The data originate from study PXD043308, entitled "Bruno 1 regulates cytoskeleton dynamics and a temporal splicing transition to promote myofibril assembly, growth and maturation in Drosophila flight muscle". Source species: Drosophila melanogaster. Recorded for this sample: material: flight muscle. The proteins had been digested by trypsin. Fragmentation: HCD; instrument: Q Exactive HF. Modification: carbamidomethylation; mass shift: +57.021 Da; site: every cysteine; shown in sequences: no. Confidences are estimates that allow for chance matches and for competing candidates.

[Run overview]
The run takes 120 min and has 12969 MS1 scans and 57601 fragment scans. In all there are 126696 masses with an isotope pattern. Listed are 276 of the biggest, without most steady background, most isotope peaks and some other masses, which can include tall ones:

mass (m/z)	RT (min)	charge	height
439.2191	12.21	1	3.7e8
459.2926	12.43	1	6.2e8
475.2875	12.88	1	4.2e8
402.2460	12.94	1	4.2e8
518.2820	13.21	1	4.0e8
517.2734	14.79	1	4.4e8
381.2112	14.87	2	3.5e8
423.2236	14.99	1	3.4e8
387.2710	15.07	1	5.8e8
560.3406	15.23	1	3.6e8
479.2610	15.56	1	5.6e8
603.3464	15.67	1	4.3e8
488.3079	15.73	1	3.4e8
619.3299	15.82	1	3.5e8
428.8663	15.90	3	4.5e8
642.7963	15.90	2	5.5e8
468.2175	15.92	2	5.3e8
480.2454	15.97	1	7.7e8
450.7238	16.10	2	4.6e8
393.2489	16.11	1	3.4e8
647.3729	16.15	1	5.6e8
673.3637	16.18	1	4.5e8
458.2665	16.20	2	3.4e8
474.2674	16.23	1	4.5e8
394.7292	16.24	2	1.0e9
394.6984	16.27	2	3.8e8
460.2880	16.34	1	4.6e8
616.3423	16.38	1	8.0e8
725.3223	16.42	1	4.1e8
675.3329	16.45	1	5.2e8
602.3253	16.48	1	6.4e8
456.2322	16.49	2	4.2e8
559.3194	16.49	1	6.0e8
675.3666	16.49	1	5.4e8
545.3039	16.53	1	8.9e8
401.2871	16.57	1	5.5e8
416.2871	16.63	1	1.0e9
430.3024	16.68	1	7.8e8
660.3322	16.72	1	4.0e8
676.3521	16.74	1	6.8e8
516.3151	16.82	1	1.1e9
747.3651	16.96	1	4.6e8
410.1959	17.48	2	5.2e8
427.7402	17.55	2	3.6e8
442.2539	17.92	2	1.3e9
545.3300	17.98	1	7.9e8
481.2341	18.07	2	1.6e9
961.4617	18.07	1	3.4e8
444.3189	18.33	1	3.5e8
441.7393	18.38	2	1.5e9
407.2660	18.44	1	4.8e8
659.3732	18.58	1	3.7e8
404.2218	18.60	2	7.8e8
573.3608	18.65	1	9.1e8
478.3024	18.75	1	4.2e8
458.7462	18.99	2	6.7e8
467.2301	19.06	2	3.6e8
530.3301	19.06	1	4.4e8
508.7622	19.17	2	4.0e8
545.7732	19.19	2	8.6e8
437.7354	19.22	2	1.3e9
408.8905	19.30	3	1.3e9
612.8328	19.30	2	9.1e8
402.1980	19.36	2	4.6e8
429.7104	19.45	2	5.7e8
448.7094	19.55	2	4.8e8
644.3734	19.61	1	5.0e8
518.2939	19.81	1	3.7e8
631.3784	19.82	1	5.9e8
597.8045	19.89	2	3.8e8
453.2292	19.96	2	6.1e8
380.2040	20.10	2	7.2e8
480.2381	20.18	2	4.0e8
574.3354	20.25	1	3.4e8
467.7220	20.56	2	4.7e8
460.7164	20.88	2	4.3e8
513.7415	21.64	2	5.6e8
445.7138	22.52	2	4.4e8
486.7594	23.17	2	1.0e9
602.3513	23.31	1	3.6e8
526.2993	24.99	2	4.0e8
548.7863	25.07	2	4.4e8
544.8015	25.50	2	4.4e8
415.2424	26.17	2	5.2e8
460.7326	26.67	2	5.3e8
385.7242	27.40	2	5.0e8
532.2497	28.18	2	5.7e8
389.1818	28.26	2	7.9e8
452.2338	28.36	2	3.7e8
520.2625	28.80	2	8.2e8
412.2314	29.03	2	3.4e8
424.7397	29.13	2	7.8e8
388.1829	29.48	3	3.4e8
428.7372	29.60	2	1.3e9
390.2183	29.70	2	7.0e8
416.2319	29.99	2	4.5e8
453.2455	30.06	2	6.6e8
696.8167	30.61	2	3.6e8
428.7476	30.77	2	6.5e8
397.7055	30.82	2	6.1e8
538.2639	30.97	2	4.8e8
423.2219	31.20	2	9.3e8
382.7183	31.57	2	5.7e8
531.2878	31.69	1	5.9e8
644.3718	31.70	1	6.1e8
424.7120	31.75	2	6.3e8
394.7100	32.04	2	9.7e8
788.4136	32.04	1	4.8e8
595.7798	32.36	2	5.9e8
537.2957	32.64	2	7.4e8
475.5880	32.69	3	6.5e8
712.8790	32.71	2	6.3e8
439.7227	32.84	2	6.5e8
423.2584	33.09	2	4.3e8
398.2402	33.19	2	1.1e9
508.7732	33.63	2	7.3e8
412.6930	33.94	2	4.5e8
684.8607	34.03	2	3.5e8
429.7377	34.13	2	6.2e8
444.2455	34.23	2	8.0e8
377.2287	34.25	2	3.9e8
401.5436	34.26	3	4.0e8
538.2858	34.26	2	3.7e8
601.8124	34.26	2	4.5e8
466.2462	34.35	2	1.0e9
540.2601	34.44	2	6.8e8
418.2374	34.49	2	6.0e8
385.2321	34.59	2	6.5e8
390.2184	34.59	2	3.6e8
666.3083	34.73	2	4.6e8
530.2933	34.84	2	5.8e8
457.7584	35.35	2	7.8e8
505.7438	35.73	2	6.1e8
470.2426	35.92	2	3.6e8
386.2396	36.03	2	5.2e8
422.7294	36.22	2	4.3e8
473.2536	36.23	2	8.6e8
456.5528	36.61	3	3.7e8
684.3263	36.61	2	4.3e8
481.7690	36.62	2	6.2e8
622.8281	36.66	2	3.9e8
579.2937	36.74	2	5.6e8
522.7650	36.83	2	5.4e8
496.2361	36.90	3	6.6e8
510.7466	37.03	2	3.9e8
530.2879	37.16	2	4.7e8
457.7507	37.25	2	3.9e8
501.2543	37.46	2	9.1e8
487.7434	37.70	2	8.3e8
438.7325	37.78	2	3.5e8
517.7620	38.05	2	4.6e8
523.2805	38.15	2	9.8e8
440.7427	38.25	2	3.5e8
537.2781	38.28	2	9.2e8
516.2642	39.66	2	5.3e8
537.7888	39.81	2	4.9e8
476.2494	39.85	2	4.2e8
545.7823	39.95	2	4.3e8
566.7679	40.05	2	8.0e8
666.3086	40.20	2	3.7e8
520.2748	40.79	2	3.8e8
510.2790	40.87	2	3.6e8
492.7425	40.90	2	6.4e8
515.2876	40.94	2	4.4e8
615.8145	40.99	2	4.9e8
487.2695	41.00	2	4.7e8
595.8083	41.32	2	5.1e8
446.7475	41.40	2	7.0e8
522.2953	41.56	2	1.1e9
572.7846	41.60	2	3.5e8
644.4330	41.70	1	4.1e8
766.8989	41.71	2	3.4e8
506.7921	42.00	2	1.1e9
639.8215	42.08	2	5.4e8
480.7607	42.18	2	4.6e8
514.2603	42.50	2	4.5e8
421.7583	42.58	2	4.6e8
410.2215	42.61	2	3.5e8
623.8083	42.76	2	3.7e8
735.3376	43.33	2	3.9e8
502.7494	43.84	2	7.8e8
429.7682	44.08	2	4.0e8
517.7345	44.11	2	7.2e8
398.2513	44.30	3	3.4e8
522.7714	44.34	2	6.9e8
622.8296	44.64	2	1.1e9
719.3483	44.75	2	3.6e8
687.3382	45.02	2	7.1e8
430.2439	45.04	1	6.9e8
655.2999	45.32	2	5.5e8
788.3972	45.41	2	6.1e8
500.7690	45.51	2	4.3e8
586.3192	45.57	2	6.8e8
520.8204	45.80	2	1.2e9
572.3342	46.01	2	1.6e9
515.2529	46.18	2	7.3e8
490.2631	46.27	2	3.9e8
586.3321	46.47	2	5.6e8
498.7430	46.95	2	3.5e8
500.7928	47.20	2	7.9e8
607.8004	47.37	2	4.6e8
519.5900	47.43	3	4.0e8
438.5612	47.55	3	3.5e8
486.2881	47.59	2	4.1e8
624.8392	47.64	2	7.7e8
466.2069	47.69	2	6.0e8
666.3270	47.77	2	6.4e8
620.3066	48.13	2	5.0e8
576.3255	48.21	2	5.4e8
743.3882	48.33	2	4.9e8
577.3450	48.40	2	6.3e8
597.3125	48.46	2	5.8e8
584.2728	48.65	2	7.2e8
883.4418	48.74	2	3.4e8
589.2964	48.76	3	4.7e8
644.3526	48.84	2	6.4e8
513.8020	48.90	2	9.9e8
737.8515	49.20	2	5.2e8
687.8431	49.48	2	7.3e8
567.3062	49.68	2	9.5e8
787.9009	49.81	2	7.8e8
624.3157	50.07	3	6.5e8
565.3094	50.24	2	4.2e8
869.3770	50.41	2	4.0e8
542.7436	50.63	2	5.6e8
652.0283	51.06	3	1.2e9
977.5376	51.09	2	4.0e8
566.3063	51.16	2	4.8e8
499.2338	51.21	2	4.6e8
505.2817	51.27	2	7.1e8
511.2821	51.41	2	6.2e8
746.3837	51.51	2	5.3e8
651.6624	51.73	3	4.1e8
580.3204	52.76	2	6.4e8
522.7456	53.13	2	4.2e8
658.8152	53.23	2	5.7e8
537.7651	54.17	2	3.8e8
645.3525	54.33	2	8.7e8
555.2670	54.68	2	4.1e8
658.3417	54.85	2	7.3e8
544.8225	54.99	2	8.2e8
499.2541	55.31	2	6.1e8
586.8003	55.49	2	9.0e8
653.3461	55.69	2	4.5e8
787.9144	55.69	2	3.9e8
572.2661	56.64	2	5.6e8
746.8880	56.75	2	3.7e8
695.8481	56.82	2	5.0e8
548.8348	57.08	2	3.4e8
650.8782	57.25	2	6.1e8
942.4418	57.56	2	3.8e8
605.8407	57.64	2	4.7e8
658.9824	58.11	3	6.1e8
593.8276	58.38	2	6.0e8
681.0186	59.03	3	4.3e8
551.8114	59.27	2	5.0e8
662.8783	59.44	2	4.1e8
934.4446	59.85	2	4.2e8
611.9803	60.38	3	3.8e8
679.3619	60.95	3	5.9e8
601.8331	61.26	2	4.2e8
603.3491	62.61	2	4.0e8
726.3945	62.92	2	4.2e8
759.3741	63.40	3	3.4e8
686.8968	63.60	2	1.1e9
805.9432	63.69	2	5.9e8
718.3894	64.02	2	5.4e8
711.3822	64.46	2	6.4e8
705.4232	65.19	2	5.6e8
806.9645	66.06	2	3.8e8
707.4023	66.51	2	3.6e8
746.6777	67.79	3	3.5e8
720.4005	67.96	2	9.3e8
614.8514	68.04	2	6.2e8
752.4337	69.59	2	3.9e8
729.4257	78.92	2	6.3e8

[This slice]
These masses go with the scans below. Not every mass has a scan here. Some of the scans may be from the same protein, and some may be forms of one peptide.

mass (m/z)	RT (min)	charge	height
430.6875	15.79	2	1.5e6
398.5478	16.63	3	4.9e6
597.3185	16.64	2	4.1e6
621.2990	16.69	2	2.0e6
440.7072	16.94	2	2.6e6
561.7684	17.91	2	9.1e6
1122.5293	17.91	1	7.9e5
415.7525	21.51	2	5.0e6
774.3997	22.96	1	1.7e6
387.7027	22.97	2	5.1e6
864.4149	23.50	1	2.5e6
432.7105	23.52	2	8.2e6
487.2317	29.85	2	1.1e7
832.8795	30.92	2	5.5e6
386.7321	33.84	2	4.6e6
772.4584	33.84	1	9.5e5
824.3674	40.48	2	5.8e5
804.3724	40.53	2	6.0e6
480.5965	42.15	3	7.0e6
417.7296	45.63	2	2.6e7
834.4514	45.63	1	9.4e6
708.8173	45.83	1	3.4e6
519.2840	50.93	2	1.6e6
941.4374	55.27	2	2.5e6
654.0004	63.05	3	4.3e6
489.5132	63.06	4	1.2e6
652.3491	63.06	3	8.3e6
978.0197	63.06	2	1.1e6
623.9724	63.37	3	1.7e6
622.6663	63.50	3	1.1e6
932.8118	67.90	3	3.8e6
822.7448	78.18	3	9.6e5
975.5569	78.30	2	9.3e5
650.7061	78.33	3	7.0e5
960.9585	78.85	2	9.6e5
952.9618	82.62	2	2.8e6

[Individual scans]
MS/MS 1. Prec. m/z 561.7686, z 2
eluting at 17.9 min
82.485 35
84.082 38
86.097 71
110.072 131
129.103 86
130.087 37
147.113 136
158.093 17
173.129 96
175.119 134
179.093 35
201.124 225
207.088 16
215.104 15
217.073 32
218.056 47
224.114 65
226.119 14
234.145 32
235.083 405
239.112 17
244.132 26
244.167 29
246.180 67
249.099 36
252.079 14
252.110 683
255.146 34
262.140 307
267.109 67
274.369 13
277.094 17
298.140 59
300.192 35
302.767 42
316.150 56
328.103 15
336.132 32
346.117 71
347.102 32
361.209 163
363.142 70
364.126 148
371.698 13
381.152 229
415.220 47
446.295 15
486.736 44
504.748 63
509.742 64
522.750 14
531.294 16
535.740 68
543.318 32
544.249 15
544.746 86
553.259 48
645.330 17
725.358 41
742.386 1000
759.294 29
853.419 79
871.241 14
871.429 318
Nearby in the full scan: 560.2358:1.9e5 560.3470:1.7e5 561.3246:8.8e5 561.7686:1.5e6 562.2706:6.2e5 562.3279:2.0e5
Fragment ions:
- y1 +R, 175.119
- y4 +NLE, 531.294
- y5 +N, 645.330
- y6 +P, 742.386
- y6^2, 371.698
- y7 +E, 871.429
- y8^2 +H, 504.748
- b2 +NH, 252.110
- b3 +E, 381.152
- y1-17, 158.093
- y6-17, 725.358
- y7-18, 853.419
- b2-17, 235.083
- b3-18, 363.142
- b3-17, 364.126
- a2, 224.114
- precursor-17^2, 553.259
- int HE-28, 239.112
- int HE-18, 249.099
- int HE, 267.109
- imm(L/I), 86.097
- imm(H), 110.072
Proposed peptides:
1. NHEPNNLER, 0.99

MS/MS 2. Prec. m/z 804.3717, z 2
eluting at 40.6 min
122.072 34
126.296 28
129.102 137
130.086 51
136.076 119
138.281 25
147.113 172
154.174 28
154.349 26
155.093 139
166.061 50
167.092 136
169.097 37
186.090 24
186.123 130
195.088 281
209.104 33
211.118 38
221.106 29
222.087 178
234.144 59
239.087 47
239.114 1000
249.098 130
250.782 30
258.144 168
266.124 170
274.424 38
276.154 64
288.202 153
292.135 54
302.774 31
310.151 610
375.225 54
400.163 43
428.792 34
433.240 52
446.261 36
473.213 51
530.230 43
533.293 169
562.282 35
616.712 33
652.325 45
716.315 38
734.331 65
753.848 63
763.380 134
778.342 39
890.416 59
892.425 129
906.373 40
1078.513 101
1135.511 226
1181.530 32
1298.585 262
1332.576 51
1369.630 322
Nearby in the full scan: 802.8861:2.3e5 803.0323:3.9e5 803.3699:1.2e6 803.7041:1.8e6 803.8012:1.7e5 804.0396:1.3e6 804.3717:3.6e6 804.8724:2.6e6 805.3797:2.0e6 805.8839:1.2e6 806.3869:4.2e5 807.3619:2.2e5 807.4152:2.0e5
Fragment ions:
- y1 +K, 147.113
- y2 +E, 276.154
- y3 +V, 375.225
- y4 +A, 446.261
- y5 +S, 533.293
- y7 +TE, 763.380
- y8 +E, 892.425
- y9 +W, 1078.513
- y10 +G, 1135.511
- y11 +Y, 1298.585
- y12 +A, 1369.630
- y13^2 +H, 753.848
- b2 +TH, 239.114
- b3 +A, 310.151
- b4 +Y, 473.213
- b5 +G, 530.230
- b6 +W, 716.315
- b12, 1332.576
- y1-18, 129.102
- y1-17, 130.086
- y2-18, 258.144
- b2-18, 221.106
- b3-18, 292.135
- a2, 211.118
- int HA, 209.104
- imm(Y), 136.076
Proposed peptides:
1. THAYGWETESAVEK, 0.99

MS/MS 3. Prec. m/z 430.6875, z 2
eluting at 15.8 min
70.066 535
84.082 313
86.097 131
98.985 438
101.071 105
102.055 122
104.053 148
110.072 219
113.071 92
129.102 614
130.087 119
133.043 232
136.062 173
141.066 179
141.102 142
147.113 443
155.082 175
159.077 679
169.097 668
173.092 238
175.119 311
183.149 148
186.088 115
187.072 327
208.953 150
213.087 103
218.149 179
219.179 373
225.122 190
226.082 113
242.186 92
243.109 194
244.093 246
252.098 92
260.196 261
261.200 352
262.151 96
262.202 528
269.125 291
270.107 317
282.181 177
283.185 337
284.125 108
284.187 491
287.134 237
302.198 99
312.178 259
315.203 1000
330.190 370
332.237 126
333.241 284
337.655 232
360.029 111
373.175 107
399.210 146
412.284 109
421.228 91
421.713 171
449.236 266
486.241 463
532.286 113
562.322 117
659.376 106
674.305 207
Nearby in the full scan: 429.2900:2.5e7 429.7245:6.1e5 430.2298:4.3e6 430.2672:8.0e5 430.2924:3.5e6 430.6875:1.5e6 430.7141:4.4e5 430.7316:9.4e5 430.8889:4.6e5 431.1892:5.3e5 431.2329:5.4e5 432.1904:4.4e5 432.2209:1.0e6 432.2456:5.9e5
Fragment ions:
- y1 +R, 175.119
- y2 +S, 262.151
- y3 +H, 399.210
- y4 +S, 486.241
- y6 +GM, 674.305
- y6^2, 337.655
- y7^2 +A, 373.175
- b2 +DA, 187.072
- b3 +G, 244.093
- b3-18, 226.082
- a2, 159.077
- imm(M), 104.053
- imm(H), 110.072
Proposed peptides:
1. DAGMSHSR, 0.99

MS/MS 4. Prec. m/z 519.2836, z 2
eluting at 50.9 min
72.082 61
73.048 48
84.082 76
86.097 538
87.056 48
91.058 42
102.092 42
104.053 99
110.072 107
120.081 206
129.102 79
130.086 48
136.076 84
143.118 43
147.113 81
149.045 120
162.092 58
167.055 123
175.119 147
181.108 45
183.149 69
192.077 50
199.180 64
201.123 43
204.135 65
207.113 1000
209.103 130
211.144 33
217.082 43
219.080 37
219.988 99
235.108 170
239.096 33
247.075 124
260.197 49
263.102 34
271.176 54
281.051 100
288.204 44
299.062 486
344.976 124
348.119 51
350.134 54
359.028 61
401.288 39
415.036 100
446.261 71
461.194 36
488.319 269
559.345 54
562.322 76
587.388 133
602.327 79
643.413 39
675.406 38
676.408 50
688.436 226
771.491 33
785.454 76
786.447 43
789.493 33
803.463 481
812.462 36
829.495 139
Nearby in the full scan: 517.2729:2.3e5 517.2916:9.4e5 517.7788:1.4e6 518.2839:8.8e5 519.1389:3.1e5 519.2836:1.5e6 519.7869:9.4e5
Fragment ions:
- y1 +R, 175.119
- y2 +I, 288.204
- y3 +I, 401.288
- y4 +S, 488.319
- y5 +V, 587.388
- y6 +T, 688.436
- y7 +D, 803.463
- b2 +SF, 235.108
- b3 +D, 350.134
- y2-17, 271.176
- y7-18, 785.454
- a2, 207.113
- int TV, 201.123
- int DT, 217.082
- int FD, 263.102
- imm(V), 72.082
- imm(L/I), 86.097
- imm(F), 120.081
Proposed peptides:
1. SFDTVSIIR, 0.99

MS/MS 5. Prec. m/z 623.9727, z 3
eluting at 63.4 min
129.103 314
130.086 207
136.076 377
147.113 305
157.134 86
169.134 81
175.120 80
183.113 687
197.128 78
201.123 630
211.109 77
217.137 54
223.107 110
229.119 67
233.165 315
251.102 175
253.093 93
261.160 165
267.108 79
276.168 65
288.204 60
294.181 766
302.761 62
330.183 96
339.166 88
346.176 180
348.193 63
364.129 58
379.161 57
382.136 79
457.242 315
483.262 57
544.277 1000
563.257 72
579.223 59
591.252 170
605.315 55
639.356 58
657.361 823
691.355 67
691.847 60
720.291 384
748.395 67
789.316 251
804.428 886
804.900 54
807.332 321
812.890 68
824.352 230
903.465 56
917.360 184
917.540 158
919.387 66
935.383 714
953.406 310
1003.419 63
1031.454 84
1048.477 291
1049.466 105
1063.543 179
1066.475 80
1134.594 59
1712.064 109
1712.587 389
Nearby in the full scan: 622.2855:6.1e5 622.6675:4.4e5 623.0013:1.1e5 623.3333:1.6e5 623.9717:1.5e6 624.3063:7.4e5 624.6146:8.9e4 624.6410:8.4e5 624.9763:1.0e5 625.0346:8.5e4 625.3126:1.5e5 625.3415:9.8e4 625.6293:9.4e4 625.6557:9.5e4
Fragment ions:
- y1 +K, 147.113
- y2 +F, 294.181
- y3 +Y, 457.242
- y4 +S, 544.277
- y5 +L, 657.361
- y6 +F, 804.428
- b2 +EV, 229.119
- b8, 953.406
- b9 +L, 1066.475
- y1-18, 129.103
- y1-17, 130.086
- y5-18, 639.356
- y13-17^2, 812.890
- b2-18, 211.109
- b3-18, 339.166
- b5-18, 591.252
- b6-18, 720.291
- b7-18, 807.332
- b8-18, 935.383
- b9-18, 1048.477
- b9-17, 1049.466
- a2, 201.123
- int SY-28, 223.107
- int LF-28, 233.165
- int SY, 251.102
- int DH, 253.093
- int LF, 261.160
- int HE, 267.108
- int FLS-18, 330.183
- int FLS, 348.193
- int DHE, 382.136
- imm(Y), 136.076
Proposed peptides:
1. EVQDHESQLFLSYFK, 0.99

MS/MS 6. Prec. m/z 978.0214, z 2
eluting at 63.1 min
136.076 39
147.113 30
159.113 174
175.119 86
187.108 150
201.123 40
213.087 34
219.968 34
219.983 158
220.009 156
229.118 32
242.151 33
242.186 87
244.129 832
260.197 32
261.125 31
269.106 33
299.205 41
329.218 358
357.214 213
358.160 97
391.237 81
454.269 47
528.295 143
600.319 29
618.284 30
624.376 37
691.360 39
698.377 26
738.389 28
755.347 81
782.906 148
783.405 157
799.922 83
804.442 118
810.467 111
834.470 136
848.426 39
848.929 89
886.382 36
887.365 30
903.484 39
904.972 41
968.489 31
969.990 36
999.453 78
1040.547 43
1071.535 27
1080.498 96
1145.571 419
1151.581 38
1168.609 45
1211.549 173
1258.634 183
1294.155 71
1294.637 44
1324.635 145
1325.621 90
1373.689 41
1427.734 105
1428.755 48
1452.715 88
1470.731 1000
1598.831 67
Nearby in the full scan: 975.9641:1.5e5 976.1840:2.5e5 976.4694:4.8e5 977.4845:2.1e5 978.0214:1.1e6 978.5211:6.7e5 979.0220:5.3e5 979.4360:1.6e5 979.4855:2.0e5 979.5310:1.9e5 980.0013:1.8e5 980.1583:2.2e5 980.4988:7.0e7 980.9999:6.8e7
Fragment ions:
- y1 +K, 147.113
- y2 +I, 260.197
- y3 +M, 391.237
- y4 +H, 528.295
- y5 +Y, 691.360
- y6 +L, 804.442
- y9 +PED, 1145.571
- y10 +I, 1258.634
- y11 +D, 1373.689
- y12 +P, 1470.731
- y13 +K, 1598.831
- y13^2, 799.922
- b2 +SV, 187.108
- b3 +G, 244.129
- b4 +L, 357.214
- b8, 810.467
- b9^2 +P, 454.269
- b11 +ED, 1151.581
- b13 +LY, 1427.734
- b14^2 +H, 782.906
- b15^2 +M, 848.426
- b16^2 +I, 904.972
- y2-18, 242.186
- y12-18, 1452.715
- a2, 159.113
- a4, 329.218
- int DI-28, 201.123
- int PD, 213.087
- int DI, 229.118
- int HM, 269.106
- int EDL, 358.160
- imm(Y), 136.076
- b14^2 isotope, 783.405
Proposed peptides:
1. SVGLKPDIPEDLYHMIK, 0.99

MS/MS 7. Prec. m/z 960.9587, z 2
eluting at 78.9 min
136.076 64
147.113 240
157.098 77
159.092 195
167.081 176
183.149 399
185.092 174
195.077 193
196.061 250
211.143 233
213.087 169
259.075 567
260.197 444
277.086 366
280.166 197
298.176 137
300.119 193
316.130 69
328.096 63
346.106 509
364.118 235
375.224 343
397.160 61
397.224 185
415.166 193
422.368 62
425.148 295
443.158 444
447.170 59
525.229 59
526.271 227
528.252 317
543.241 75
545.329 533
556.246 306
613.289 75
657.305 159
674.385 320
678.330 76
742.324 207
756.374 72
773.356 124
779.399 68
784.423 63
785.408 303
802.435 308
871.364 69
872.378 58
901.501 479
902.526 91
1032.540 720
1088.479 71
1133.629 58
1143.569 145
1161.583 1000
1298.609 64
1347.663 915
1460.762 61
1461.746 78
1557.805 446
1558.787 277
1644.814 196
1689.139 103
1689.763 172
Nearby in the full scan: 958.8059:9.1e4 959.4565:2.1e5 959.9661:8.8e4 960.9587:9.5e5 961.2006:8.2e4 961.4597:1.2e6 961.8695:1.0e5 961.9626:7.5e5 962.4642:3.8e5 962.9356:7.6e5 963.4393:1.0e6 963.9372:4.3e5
Fragment ions:
- y1 +K, 147.113
- y2 +L, 260.197
- y3 +D, 375.224
- y5 +GI, 545.329
- y7 +QE, 802.435
- y8 +V, 901.501
- y9 +M, 1032.540
- y10 +E, 1161.583
- y11 +W, 1347.663
- y12 +L, 1460.762
- y13 +P, 1557.805
- y13^2, 779.399
- b2 +EM[Oxidation], 277.086
- b3 +S, 364.118
- y7-18, 784.423
- y7-17, 785.408
- y10-18, 1143.569
- b2-64, 213.087
- b2-18, 259.075
- b3-64, 300.119
- b3-18, 346.106
- b4-18, 443.158
- b5-18, 556.246
- b6-18, 742.324
- b7-18, 871.364
- int SP-28, 157.098
- int SP-18, 167.081
- int PL-28, 183.149
- int SP, 185.092
- int PL, 211.143
- int SPL-18, 280.166
- int SPL, 298.176
- int WE, 316.130
- int PLW, 397.224
- int WEM, 447.170
- int PLWEM, 657.305
- int PLWEMV, 756.374
- imm(W), 159.092
Proposed peptides:
1. EM[Oxidation]SPLWEMVQEGIDLK, 0.99

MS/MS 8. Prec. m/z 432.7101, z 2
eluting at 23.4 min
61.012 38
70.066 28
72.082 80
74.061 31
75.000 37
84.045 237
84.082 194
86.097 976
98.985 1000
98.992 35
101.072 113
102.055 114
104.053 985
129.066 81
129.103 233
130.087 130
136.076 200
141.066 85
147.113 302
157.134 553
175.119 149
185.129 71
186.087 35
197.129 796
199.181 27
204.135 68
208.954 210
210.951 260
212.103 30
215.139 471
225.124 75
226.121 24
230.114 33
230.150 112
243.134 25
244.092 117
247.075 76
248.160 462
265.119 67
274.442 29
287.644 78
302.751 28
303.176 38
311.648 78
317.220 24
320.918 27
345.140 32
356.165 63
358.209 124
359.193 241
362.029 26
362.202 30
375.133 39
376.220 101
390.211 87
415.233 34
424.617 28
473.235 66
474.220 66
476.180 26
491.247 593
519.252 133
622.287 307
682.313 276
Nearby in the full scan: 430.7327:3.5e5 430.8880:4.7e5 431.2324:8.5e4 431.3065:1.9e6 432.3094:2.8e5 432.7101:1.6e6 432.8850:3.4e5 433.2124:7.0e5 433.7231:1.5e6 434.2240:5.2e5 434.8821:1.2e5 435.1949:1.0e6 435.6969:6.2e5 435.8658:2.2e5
Fragment ions:
- y1 +K, 147.113
- y2 +T, 248.160
- y3 +Q, 376.220
- y4 +D, 491.247
- y5 +M, 622.287
- y5^2, 311.648
- b2 +EL, 243.134
- y1-18, 129.103
- y1-17, 130.087
- y2-18, 230.150
- y3-18, 358.209
- y3-17, 359.193
- y4-18, 473.235
- y4-17, 474.220
- b2-18, 225.124
- b3-18, 356.165
- a1, 102.055
- a2, 215.139
- int QT-18, 212.103
- int QT, 230.114
- int DQ, 244.092
- int MD, 247.075
- int DQT, 345.140
- int MDQ, 375.133
- int MDQT, 476.180
- imm(T), 74.061
- imm(E-18), 84.045
- imm(K-17), 84.082
- imm(L/I), 86.097
- imm(Q), 101.072
- imm(M), 104.053
Proposed peptides:
1. ELMDQTK, 0.85
2. EIMDQTK, 0.10

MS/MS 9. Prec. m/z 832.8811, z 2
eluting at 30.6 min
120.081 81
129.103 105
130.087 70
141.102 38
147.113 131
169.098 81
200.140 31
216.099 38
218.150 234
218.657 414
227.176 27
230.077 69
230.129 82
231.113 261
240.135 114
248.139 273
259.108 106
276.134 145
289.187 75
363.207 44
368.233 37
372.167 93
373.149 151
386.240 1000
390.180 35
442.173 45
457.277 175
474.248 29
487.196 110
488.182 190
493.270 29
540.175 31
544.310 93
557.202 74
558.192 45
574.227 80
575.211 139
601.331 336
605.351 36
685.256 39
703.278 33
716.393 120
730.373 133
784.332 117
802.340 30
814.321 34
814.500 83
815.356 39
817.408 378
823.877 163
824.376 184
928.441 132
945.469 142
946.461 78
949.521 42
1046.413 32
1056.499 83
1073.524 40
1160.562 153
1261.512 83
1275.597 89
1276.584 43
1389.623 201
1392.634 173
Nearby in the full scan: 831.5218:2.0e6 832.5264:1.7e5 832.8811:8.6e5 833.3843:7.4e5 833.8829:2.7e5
Fragment ions:
- y1 +K, 147.113
- y2 +A, 218.150
- y3 +A, 289.187
- y4 +P, 386.240
- y5 +A, 457.277
- y6 +S, 544.310
- y7 +G, 601.331
- y8 +E, 730.373
- y9 +S, 817.408
- y10 +Q, 945.469
- y11 +Q, 1073.524
- y12 +S, 1160.562
- y14 +ND, 1389.623
- b2 +QF, 276.134
- b3 +N, 390.180
- y1-18, 129.103
- y1-17, 130.087
- y2-18, 200.140
- y10-17, 928.441
- y11-17, 1056.499
- b2-17, 259.108
- b3-18, 372.167
- b3-17, 373.149
- b4-18, 487.196
- b4-17, 488.182
- b5-18, 574.227
- b5-17, 575.211
- b9-18, 1046.413
- b12-18, 1261.512
- a2, 248.139
- precursor-18^2, 823.877
- int AP-28, 141.102
- int AP, 169.098
- int SQ, 216.099
- int ND, 230.077
- int APA, 240.135
- imm(F), 120.081
- precursor-18^2 isotope, 824.376
Proposed peptides:
1. QFNDSQQSEGSAPAAK, 0.99

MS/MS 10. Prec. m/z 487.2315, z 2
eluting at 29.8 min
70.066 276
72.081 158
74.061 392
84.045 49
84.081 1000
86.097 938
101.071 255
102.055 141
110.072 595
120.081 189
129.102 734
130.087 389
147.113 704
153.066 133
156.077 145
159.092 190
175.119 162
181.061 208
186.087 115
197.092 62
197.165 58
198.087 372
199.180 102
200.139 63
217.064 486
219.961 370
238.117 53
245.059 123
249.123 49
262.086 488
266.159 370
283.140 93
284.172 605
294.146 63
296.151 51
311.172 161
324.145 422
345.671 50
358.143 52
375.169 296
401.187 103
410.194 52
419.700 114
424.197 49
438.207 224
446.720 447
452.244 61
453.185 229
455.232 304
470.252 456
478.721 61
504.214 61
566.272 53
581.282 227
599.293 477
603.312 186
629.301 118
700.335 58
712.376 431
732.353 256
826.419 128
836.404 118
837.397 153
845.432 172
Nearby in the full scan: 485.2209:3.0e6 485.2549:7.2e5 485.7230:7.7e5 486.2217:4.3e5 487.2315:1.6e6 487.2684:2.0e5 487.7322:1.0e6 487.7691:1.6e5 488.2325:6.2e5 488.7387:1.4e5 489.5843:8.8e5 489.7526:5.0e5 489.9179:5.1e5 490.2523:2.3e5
Fragment ions:
- y1 +K, 147.113
- y2 +H, 284.172
- y3 +W, 470.252
- y4 +E, 599.293
- y5 +L, 712.376
- y6 +N, 826.419
- b2 +M[Oxidation]N, 262.086
- b3 +L, 375.169
- b4 +E, 504.214
- y1-18, 129.102
- y1-17, 130.087
- y2-18, 266.159
- y3-18, 452.244
- y4-18, 581.282
- b2-64, 198.087
- b2-17, 245.059
- b3-64, 311.172
- b3-17, 358.143
- precursor-64^2, 455.232
- precursor-17^2, 478.721
- int EWH, 453.185
- int LEWH, 566.272
- imm(E-18), 84.045
- imm(K-17), 84.081
- imm(L/I), 86.097
- imm(E), 102.055
- imm(H), 110.072
- imm(W), 159.092
Proposed peptides:
1. M[Oxidation]NLEWHK, 0.99

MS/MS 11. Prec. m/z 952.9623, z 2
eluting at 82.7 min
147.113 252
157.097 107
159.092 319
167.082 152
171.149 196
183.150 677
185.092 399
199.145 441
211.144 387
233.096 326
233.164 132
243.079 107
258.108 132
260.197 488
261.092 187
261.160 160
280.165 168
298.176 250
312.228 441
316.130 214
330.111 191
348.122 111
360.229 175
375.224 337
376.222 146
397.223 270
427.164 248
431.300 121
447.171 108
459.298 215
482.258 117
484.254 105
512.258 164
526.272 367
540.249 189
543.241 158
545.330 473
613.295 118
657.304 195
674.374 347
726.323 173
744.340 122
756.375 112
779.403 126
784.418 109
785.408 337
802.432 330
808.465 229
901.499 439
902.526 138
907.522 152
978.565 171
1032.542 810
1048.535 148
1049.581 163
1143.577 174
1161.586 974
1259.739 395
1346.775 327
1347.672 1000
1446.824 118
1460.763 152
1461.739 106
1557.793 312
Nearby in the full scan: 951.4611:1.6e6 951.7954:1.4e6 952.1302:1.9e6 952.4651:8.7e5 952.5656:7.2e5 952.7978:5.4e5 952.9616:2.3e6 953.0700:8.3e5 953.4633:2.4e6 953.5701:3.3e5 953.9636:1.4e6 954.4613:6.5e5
Relative to scan 7, this peptide measures about 15.99 Da lighter. Recurring here: that scan's y5, y7, y8, y9, y10, y11, y13 and y13^2. Shifted by that mass: that scan's b2 to 261.092, b3 to 348.122.
Fragment ions:
- y1 +K, 147.113
- y2 +L, 260.197
- y3 +D, 375.224
- y5 +GI, 545.330
- y6 +E, 674.374
- y7 +Q, 802.432
- y8 +V, 901.499
- y9 +M, 1032.542
- y10 +E, 1161.586
- y11 +W, 1347.672
- y13 +PL, 1557.793
- y13^2, 779.403
- b2 +EM, 261.092
- b3 +S, 348.122
- b6 +PLW, 744.340
- y7-18, 784.418
- y7-17, 785.408
- y10-18, 1143.577
- b2-18, 243.079
- b3-18, 330.111
- b4-18, 427.164
- b5-18, 540.249
- b6-18, 726.323
- a2, 233.096
- int SP-28, 157.097
- int SP-18, 167.082
- int PL-28, 183.150
- int SP, 185.092
- int PL, 211.144
- int QE, 258.108
- int SPL-18, 280.165
- int SPL, 298.176
- int WE, 316.130
- int PLW, 397.223
- int WEM, 447.171
- int SPLW, 484.254
- int PLWEM, 657.304
- int PLWEMV, 756.375
- imm(W), 159.092
Proposed peptides:
1. EMSPLWEMVQEGIDLK, 0.99
Apparently also in the isolation window: VVLFVSPLAAVGGVITYAK (2+), giving b2 199.145, b3 312.228, b4 459.298, y4 482.258, y9 907.522, y10 978.565, y13 1259.739, y14 1346.775

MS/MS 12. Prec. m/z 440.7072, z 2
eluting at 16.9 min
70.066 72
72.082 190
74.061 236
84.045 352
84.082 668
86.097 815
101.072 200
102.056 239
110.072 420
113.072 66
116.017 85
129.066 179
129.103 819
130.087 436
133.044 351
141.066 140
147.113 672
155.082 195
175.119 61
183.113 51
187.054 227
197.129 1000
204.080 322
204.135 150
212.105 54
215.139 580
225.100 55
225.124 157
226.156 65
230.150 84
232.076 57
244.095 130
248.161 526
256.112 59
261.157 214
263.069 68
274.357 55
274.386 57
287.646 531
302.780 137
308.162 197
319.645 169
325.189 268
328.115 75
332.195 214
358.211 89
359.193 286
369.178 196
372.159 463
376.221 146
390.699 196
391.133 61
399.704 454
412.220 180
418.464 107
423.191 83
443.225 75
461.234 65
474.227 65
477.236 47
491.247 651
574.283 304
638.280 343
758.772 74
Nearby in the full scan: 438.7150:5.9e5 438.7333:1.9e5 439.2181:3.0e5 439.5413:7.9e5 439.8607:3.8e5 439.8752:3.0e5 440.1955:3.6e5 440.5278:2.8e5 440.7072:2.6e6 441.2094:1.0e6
Compared with scan 8, the neutral mass is about 15.99 Da heavier. Recurring here: that scan's y1, y2, y3 and y4. Moved by the same mass, divided by the ion's charge: that scan's y5 to 638.280, y5^2 to 319.645.
Fragment ions:
- y1 +K, 147.113
- y2 +T, 248.161
- y3 +Q, 376.221
- y4 +D, 491.247
- y5 +M[Oxidation], 638.280
- y5^2, 319.645
- y1-18, 129.103
- y1-17, 130.087
- y2-18, 230.150
- y3-18, 358.211
- y3-17, 359.193
- y5-64, 574.283
- y5-64^2, 287.646
- b2-18, 225.124
- b3-18, 372.159
- a1, 102.056
- a2, 215.139
- imm(T), 74.061
- imm(E-18), 84.045
- imm(K-17), 84.082
- imm(L/I), 86.097
- imm(Q), 101.072
Proposed peptides:
1. ELM[Oxidation]DQTK, 0.90
2. EIM[Oxidation]DQTK, 0.10

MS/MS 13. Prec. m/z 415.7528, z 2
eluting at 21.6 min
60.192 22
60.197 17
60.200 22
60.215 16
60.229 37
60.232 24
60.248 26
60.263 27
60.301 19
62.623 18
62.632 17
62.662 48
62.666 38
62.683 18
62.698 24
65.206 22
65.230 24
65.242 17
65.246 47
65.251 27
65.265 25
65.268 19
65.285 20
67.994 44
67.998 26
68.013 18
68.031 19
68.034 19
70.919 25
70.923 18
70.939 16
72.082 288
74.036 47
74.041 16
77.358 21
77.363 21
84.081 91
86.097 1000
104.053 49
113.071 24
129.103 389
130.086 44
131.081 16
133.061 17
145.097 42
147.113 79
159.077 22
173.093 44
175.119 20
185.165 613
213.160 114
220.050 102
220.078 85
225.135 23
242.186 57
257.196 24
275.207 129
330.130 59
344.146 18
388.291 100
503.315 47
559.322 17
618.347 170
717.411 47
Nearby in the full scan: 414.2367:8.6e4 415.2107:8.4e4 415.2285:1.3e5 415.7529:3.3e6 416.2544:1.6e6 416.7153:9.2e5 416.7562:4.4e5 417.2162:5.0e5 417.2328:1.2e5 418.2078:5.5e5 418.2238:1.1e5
Fragment ions:
- y1 +K, 147.113
- y2 +K, 275.207
- y3 +I, 388.291
- y4 +D, 503.315
- y5 +D, 618.347
- y6 +V, 717.411
- b2 +LV, 213.160
- y1-18, 129.103
- y1-17, 130.086
- y2-18, 257.196
- a2, 185.165
- int IK, 242.186
- int VDD, 330.130
- int DDI, 344.146
- imm(V), 72.082
- imm(K-17), 84.081
- imm(L/I), 86.097
Proposed peptides:
1. LVDDIKK, 0.99

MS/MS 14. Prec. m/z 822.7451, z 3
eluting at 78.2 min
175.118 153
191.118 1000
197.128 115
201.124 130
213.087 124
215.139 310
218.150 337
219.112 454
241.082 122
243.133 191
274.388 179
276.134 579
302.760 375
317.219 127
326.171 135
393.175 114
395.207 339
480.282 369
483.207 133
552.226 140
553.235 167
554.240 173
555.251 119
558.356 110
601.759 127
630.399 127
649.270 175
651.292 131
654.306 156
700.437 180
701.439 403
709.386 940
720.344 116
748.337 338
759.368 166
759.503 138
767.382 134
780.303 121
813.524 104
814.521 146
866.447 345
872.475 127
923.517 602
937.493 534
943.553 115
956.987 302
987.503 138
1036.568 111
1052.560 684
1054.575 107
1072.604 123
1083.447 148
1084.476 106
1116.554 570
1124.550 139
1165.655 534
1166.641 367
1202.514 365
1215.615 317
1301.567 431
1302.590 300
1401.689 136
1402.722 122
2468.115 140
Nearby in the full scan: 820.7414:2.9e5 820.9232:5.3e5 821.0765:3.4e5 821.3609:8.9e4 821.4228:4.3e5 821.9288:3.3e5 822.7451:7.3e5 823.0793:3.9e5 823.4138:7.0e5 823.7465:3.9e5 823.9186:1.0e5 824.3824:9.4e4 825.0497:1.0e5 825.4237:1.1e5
Fragment ions:
- y2 +AK, 218.150
- y3 +V, 317.219
- y4 +Y, 480.282
- y6 +TQ, 709.386
- y8 +TI, 923.517
- y9 +E, 1052.560
- y10 +I, 1165.655
- y17^2, 956.987
- y20^2 +GFM, 1124.550
- b2 +AF, 219.112
- b3 +G, 276.134
- b5 +FM, 554.240
- b6 +P, 651.292
- b11, 1202.514
- b11^2, 601.759
- b12 +V, 1301.567
- y2-17, 201.124
- a2, 191.118
- int TI-18, 197.128
- int PD, 213.087
- int TI, 215.139
- int IE, 243.133
- int TQY, 393.175
- int FGFM, 483.207
- int PDHGQN, 649.270
Proposed peptides:
1. AFGFMPDHGQNVIETITQYVAK, 0.99

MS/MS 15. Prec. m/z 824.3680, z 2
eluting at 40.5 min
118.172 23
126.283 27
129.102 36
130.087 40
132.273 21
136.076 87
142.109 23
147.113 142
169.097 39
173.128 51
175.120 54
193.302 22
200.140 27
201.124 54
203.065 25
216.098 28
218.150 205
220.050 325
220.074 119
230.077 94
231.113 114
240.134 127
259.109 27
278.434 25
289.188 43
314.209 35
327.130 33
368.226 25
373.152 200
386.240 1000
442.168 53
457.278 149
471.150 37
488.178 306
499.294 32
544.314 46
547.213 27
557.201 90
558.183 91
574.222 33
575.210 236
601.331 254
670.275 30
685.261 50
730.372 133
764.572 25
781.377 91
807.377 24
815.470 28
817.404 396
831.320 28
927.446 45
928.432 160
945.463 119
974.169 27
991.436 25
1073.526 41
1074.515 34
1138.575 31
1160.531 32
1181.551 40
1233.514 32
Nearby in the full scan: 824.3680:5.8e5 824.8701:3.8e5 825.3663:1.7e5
Compared with scan 9, this peptide measures about 17.03 Da lighter. Shared peaks include scan 9's y4, y5, y6, y7, y8, y9, y10 and y11. Moved by the same mass: that scan's b2 to 259.109, b3 to 373.152.
Fragment ions:
- y1 +K, 147.113
- y2 +A, 218.150
- y3 +A, 289.188
- y4 +P, 386.240
- y5 +A, 457.278
- y6 +S, 544.314
- y7 +G, 601.331
- y8 +E, 730.372
- y9 +S, 817.404
- y10 +Q, 945.463
- y11 +Q, 1073.526
- b2 +[Gln->pyro-Glu]-QF, 259.109
- b3 +N, 373.152
- b4 +D, 488.178
- b5 +S, 575.210
- b7 +QQ, 831.320
- y1-18, 129.102
- y1-17, 130.087
- y2-18, 200.140
- y2-17, 201.124
- y10-18, 927.446
- y10-17, 928.432
- b4-17, 471.150
- b5-18, 557.201
- b5-17, 558.183
- b6-18, 685.261
- a2, 231.113
- a5, 547.213
- int AP, 169.097
- int DS, 203.065
- int SQ, 216.098
- int ND, 230.077
- int APA, 240.134
Proposed peptides:
1. [Gln->pyro-Glu]-QFNDSQQSEGSAPAAK, 0.99

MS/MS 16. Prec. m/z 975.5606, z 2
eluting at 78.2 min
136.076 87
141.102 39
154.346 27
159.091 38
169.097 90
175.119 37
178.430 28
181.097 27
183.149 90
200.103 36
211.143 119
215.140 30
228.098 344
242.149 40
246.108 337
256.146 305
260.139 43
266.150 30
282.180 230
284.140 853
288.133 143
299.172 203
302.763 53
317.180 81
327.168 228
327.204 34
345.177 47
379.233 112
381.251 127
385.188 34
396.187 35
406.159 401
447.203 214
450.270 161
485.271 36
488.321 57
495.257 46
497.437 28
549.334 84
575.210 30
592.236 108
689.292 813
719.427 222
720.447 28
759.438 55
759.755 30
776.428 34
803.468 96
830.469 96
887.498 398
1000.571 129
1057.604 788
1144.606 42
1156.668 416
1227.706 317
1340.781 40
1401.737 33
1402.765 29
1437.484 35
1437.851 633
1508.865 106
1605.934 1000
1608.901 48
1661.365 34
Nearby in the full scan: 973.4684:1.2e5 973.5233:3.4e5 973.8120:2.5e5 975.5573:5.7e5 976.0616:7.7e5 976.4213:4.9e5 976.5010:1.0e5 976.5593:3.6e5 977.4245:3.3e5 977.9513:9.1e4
Fragment ions:
- y1 +R, 175.119
- y4 +LSL, 488.321
- y7 +AAE, 759.438
- y8 +A, 830.469
- y9 +G, 887.498
- y10 +L, 1000.571
- y11 +G, 1057.604
- y12 +V, 1156.668
- y13 +A, 1227.706
- y14 +L, 1340.781
- y15 +P, 1437.851
- y15^2, 719.427
- y16 +A, 1508.865
- y17 +P, 1605.934
- y17^2, 803.468
- b3 +SGT, 246.108
- b4 +V, 345.177
- b3-18, 228.098
- b4-18, 327.168
- b6-18, 495.257
- b9-18, 776.428
- a4, 317.180
- int PA-28, 141.102
- int PA, 169.097
- int PL-28, 183.149
- int GAA, 200.103
- int PL, 211.143
- int LGA, 242.149
- int PAP, 266.150
- int APL, 282.180
- int GLGA, 299.172
- int VGLG, 327.204
- int PAPL, 379.233
- int PLAV, 381.251
- int PAPLA, 450.270
Proposed peptides:
1. SGTVPAPLAVGLGAAAELSLR, 0.99

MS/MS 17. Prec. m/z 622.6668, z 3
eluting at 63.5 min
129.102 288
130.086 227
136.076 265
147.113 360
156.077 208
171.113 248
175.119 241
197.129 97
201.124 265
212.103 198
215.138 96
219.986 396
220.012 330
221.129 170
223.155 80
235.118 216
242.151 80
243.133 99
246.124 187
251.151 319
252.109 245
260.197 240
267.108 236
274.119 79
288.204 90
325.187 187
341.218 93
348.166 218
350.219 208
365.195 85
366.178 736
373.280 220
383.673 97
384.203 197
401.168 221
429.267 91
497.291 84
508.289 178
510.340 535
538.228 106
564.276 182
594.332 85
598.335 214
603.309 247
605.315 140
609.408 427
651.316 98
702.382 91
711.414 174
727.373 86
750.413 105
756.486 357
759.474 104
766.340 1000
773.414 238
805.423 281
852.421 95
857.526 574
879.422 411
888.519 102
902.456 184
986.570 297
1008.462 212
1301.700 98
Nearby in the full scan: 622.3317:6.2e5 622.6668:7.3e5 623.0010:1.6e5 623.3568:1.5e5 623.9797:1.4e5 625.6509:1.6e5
Fragment ions:
- y1 +K, 147.113
- y2 +L, 260.197
- y3 +L, 373.280
- y4 +H, 510.340
- y5 +V, 609.408
- y6 +F, 756.486
- y7 +T, 857.526
- y7^2, 429.267
- y8 +E, 986.570
- y11 +SDL, 1301.700
- y13^2 +PT, 750.413
- b3 +VEH, 366.178
- b5 +PT, 564.276
- b6 +S, 651.316
- b7 +D, 766.340
- b7^2, 383.673
- b8 +L, 879.422
- b9 +E, 1008.462
- y1-18, 129.102
- y1-17, 130.086
- b3-18, 348.166
- a2, 201.124
- int LE-28, 215.138
- int HL-28, 223.155
- int HP, 235.118
- int LE, 243.133
- int HL, 251.151
- int EH, 267.108
- int VHL, 350.219
- int FVH, 384.203
- int PTSD, 401.168
- int FVHL, 497.291
Proposed peptides:
1. VEHPTSDLETFVHLLK with an M+1 precursor, 0.99

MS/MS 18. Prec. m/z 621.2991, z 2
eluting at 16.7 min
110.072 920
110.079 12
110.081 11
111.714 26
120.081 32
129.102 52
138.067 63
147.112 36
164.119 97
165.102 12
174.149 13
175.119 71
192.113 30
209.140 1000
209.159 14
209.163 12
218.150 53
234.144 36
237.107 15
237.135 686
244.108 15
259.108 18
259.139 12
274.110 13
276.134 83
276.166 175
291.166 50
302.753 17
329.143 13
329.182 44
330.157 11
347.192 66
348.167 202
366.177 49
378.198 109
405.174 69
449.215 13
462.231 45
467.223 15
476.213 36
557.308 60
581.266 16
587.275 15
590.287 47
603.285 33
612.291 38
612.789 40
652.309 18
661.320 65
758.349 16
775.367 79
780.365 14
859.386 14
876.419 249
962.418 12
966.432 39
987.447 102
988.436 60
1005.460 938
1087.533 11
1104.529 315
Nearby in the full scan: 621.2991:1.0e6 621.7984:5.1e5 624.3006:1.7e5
Fragment ions:
- y1 +R, 175.119
- y2 +T, 276.166
- y4 +GE, 462.231
- y5 +Q, 590.287
- y6 +A, 661.320
- y7 +N, 775.367
- y8 +T, 876.419
- y9 +E, 1005.460
- y10 +V, 1104.529
- b2 +HV, 237.135
- b3 +E, 366.177
- b4 +T, 467.223
- b5 +N, 581.266
- b6 +A, 652.309
- b7 +Q, 780.365
- b9 +GE, 966.432
- y2-17, 259.139
- y7-17, 758.349
- y8-17, 859.386
- y9-18, 987.447
- y9-17, 988.436
- b3-18, 348.167
- b4-18, 449.215
- a2, 209.140
- precursor-18^2, 612.291
- precursor-17^2, 612.789
- imm(H), 110.072
Proposed peptides:
1. HVETNAQGETR, 0.99

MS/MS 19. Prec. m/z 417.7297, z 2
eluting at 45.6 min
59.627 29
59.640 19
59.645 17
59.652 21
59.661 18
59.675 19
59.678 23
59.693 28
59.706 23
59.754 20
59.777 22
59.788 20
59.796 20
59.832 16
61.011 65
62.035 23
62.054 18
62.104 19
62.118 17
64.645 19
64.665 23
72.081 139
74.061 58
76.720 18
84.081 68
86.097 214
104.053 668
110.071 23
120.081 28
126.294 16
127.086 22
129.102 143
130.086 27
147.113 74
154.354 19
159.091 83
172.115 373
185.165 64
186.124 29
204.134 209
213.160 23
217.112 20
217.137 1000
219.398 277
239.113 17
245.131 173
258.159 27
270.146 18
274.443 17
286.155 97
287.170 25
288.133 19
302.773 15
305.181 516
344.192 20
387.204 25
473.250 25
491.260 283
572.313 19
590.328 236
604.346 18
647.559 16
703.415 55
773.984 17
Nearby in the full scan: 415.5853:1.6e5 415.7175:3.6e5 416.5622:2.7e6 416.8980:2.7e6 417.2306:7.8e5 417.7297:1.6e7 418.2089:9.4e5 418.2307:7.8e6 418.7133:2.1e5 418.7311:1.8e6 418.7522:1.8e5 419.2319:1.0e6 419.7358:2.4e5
Fragment ions:
- y1 +K, 147.113
- y2 +G, 204.134
- y3 +T, 305.181
- y4 +W, 491.260
- y5 +V, 590.328
- y6 +L, 703.415
- b2 +ML, 245.131
- y1-18, 129.102
- y1-17, 130.086
- y2-18, 186.124
- y3-18, 287.170
- y4-18, 473.250
- y5-18, 572.313
- a2, 217.137
- int LV-28, 185.165
- int LV, 213.160
- int VW-28, 258.159
- int VW, 286.155
- int WT, 288.133
- int VWT, 387.204
- imm(V), 72.081
- imm(T), 74.061
- imm(K-17), 84.081
- imm(L/I), 86.097
- imm(M), 104.053
- imm(W), 159.091
Proposed peptides:
1. MLVWTGK, 0.99

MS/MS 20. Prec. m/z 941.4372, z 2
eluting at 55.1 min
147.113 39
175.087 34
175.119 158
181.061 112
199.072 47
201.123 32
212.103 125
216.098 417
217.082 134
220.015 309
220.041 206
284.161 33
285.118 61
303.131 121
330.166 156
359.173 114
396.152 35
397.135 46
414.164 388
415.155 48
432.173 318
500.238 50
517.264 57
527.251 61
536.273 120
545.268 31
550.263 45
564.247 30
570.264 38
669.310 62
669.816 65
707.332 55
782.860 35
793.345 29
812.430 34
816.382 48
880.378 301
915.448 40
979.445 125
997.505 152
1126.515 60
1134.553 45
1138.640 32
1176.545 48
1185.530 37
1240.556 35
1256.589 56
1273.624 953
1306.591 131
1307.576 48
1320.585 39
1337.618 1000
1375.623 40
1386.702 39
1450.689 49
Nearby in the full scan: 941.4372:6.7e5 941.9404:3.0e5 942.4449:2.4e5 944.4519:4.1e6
Fragment ions:
- y1 +R, 175.119
- y4 +VM[Oxidation]E, 550.263
- y6 +QD, 793.345
- y7 +S, 880.378
- y8 +V, 979.445
- y9 +F, 1126.515
- y10 +N, 1240.556
- y11 +P, 1337.618
- y11^2, 669.310
- y12 +I, 1450.689
- b2 +SQ, 216.098
- b3 +S, 303.131
- b4 +E, 432.173
- y7-64, 816.382
- y8-64, 915.448
- y11-17, 1320.585
- y12-64, 1386.702
- b2-17, 199.072
- b3-18, 285.118
- b4-18, 414.164
- b5-18, 527.251
- int PN, 212.103
- int SE, 217.082
- int SEI, 330.166
- int PNFVS, 545.268
- y11^2 isotope, 669.816
Proposed peptides:
1. SQSEIPNFVSQDVM[Oxidation]ER, 0.99

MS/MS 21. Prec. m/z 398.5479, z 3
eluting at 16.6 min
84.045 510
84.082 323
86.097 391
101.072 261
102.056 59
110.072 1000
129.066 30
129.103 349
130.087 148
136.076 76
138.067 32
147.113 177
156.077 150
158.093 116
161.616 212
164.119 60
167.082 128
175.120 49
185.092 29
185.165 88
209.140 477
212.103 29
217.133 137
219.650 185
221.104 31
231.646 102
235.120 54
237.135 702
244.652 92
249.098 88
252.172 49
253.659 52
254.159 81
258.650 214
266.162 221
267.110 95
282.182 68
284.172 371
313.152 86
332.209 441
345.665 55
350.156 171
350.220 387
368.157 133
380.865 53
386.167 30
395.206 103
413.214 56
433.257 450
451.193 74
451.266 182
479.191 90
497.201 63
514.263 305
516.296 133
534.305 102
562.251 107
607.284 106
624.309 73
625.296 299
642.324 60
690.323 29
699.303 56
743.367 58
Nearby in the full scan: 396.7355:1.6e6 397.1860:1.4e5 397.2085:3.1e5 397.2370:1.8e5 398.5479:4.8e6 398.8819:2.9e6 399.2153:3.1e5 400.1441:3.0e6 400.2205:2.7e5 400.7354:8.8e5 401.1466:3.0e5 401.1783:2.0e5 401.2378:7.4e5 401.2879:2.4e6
Fragment ions:
- y1 +K, 147.113
- y2 +H, 284.172
- y3 +E, 413.214
- y4 +T, 514.263
- y5 +Q, 642.324
- y6 +T, 743.367
- b2 +HV, 237.135
- b3 +I, 350.220
- b4 +T, 451.266
- y1-18, 129.103
- y1-17, 130.087
- y2-18, 266.162
- y3-18, 395.206
- y5-18, 624.309
- y5-17, 625.296
- y5-17^2, 313.152
- b3-18, 332.209
- b4-18, 433.257
- b4-18^2, 217.133
- b5-18, 534.305
- a2, 209.140
- int EH-18, 249.098
- int EH, 267.110
- int TEH, 368.157
- imm(E-18), 84.045
- imm(K-17), 84.082
- imm(L/I), 86.097
- imm(Q), 101.072
- imm(E), 102.056
- imm(H), 110.072
Proposed peptides:
1. HVITTQTEHK, 0.99

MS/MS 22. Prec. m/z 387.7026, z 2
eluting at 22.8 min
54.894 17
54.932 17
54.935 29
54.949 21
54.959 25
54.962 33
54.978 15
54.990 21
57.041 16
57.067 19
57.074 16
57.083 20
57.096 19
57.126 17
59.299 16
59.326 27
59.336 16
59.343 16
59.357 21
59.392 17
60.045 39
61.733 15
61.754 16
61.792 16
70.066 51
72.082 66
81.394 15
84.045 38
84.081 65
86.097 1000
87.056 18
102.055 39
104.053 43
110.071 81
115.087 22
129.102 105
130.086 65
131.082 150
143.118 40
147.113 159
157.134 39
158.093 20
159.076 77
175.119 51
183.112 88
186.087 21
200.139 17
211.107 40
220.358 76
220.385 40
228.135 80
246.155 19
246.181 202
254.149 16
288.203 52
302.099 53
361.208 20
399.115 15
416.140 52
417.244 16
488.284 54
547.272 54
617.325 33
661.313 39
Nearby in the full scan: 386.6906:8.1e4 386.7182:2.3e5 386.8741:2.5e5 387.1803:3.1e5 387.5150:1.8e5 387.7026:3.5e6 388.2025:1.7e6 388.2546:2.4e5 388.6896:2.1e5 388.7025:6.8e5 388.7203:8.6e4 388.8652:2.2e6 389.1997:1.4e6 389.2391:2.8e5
Fragment ions:
- y1 +K, 147.113
- y2 +V, 246.181
- y3 +D, 361.208
- y5 +AD, 547.272
- y6 +N, 661.313
- b2 +LN, 228.135
- y1-18, 129.102
- y1-17, 130.086
- b2-17, 211.107
- a2, 200.139
- int NA-28, 158.093
- int NA, 186.087
- int ADD, 302.099
- int NADD, 416.140
- imm(V), 72.082
- imm(K-17), 84.081
- imm(L/I), 86.097
- imm(N), 87.056
Proposed peptides:
1. LNADDVK, 0.99

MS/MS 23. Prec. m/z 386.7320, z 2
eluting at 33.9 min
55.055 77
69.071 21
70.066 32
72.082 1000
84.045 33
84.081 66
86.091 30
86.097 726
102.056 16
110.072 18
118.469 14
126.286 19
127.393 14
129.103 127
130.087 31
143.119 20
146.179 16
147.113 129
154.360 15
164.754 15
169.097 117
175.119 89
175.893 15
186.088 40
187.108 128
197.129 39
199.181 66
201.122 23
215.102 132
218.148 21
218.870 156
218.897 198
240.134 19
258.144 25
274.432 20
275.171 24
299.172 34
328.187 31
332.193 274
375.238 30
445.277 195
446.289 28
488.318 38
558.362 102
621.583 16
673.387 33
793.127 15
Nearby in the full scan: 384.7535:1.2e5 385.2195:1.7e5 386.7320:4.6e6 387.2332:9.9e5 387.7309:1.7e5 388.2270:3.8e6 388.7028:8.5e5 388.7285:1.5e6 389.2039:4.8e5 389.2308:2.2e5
Fragment ions:
- y1 +K, 147.113
- y2 +Q, 275.171
- y3 +G, 332.193
- y4 +I, 445.277
- y5 +I, 558.362
- y6 +D, 673.387
- b2 +VD, 215.102
- b3 +I, 328.187
- y1-18, 129.103
- y1-17, 130.087
- y2-17, 258.144
- a2, 187.108
- int GQ, 186.088
- int IGQ, 299.172
- imm(V), 72.082
- imm(Q-17), 84.045
- imm(K-17), 84.081
- imm(L/I), 86.097
Proposed peptides:
1. VDIIGQK, 0.99

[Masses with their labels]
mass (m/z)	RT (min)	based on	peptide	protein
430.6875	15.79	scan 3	DAGMSHSR	Gel
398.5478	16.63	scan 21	HVITTQTEHK	Nfs1
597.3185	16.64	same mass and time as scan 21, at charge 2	HVITTQTEHK	Nfs1
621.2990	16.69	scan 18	HVETNAQGETR	Gel
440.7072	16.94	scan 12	ELM[Oxidation]DQTK	IP15859p (Q29QY7)
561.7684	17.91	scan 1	NHEPNNLER	CG9231
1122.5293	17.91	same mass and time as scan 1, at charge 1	NHEPNNLER	CG9231
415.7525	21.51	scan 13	LVDDIKK	IP15859p (Q29QY7)
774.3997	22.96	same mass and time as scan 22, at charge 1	LNADDVK	RpS13
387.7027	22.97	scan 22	LNADDVK	RpS13
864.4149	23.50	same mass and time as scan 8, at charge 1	ELMDQTK	IP15859p (Q29QY7)
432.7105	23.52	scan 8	ELMDQTK	IP15859p (Q29QY7)
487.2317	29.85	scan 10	M[Oxidation]NLEWHK	CG9231
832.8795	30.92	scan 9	QFNDSQQSEGSAPAAK	CG9231
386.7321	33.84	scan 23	VDIIGQK	Gel
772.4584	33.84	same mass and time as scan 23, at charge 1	VDIIGQK	Gel
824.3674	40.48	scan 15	[Gln->pyro-Glu]-QFNDSQQSEGSAPAAK	CG9231
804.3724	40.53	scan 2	THAYGWETESAVEK	Nfs1
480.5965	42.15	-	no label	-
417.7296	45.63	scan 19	MLVWTGK	CG9231
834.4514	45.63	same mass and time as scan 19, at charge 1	MLVWTGK	CG9231
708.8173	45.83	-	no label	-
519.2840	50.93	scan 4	SFDTVSIIR	Gel
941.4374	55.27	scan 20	SQSEIPNFVSQDVM[Oxidation]ER	CG9231
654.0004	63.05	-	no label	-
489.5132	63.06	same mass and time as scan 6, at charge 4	SVGLKPDIPEDLYHMIK	RpS13
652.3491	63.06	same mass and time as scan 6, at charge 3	SVGLKPDIPEDLYHMIK	RpS13
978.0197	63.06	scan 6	SVGLKPDIPEDLYHMIK	RpS13
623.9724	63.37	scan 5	EVQDHESQLFLSYFK	Gel
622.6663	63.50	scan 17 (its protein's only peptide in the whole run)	VEHPTSDLETFVHLLK with an M+1 precursor	coch (rests on one peptide)
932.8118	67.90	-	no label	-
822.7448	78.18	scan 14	AFGFMPDHGQNVIETITQYVAK	Gel
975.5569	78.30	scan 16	SGTVPAPLAVGLGAAAELSLR	Nfs1
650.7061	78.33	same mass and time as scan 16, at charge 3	SGTVPAPLAVGLGAAAELSLR	Nfs1
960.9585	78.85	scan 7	EM[Oxidation]SPLWEMVQEGIDLK	Nfs1
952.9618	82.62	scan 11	EMSPLWEMVQEGIDLK	Nfs1

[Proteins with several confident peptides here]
- Scans 1, 9, 10, 15, 19 and 20: 5 peptides of UPF0389 protein CG9231 (CG9231, Q9VW12). These scans cover residues 28-36, 38-44, 47-62 and 103-125 of its 125 residues.
- Scans 2, 7, 11, 16 and 21: 4 peptides of Cysteine desulfurase, mitochondrial (Nfs1, Q9VKD3). These scans cover residues 97-110, 153-162, 298-318 and 440-455 of its 462 residues.
- Scans 3, 4, 5, 14, 18 and 23: 6 peptides of Gelsolin (Gel, Q07171). These scans cover residues 153-167, 183-193, 324-330, 407-414, 447-468 and 748-756 of its 798 residues.
- Scans 6 and 22: 2 peptides of Small ribosomal subunit protein uS15 (RpS13, Q03334). These scans cover residues 28-34 and 77-93 of its 151 residues.
- Scans 8, 12 and 13: 2 peptides of IP15859p (Dmel\CG33170, Q29QY7). These scans cover residues 43-49 and 57-63 of its 71 residues.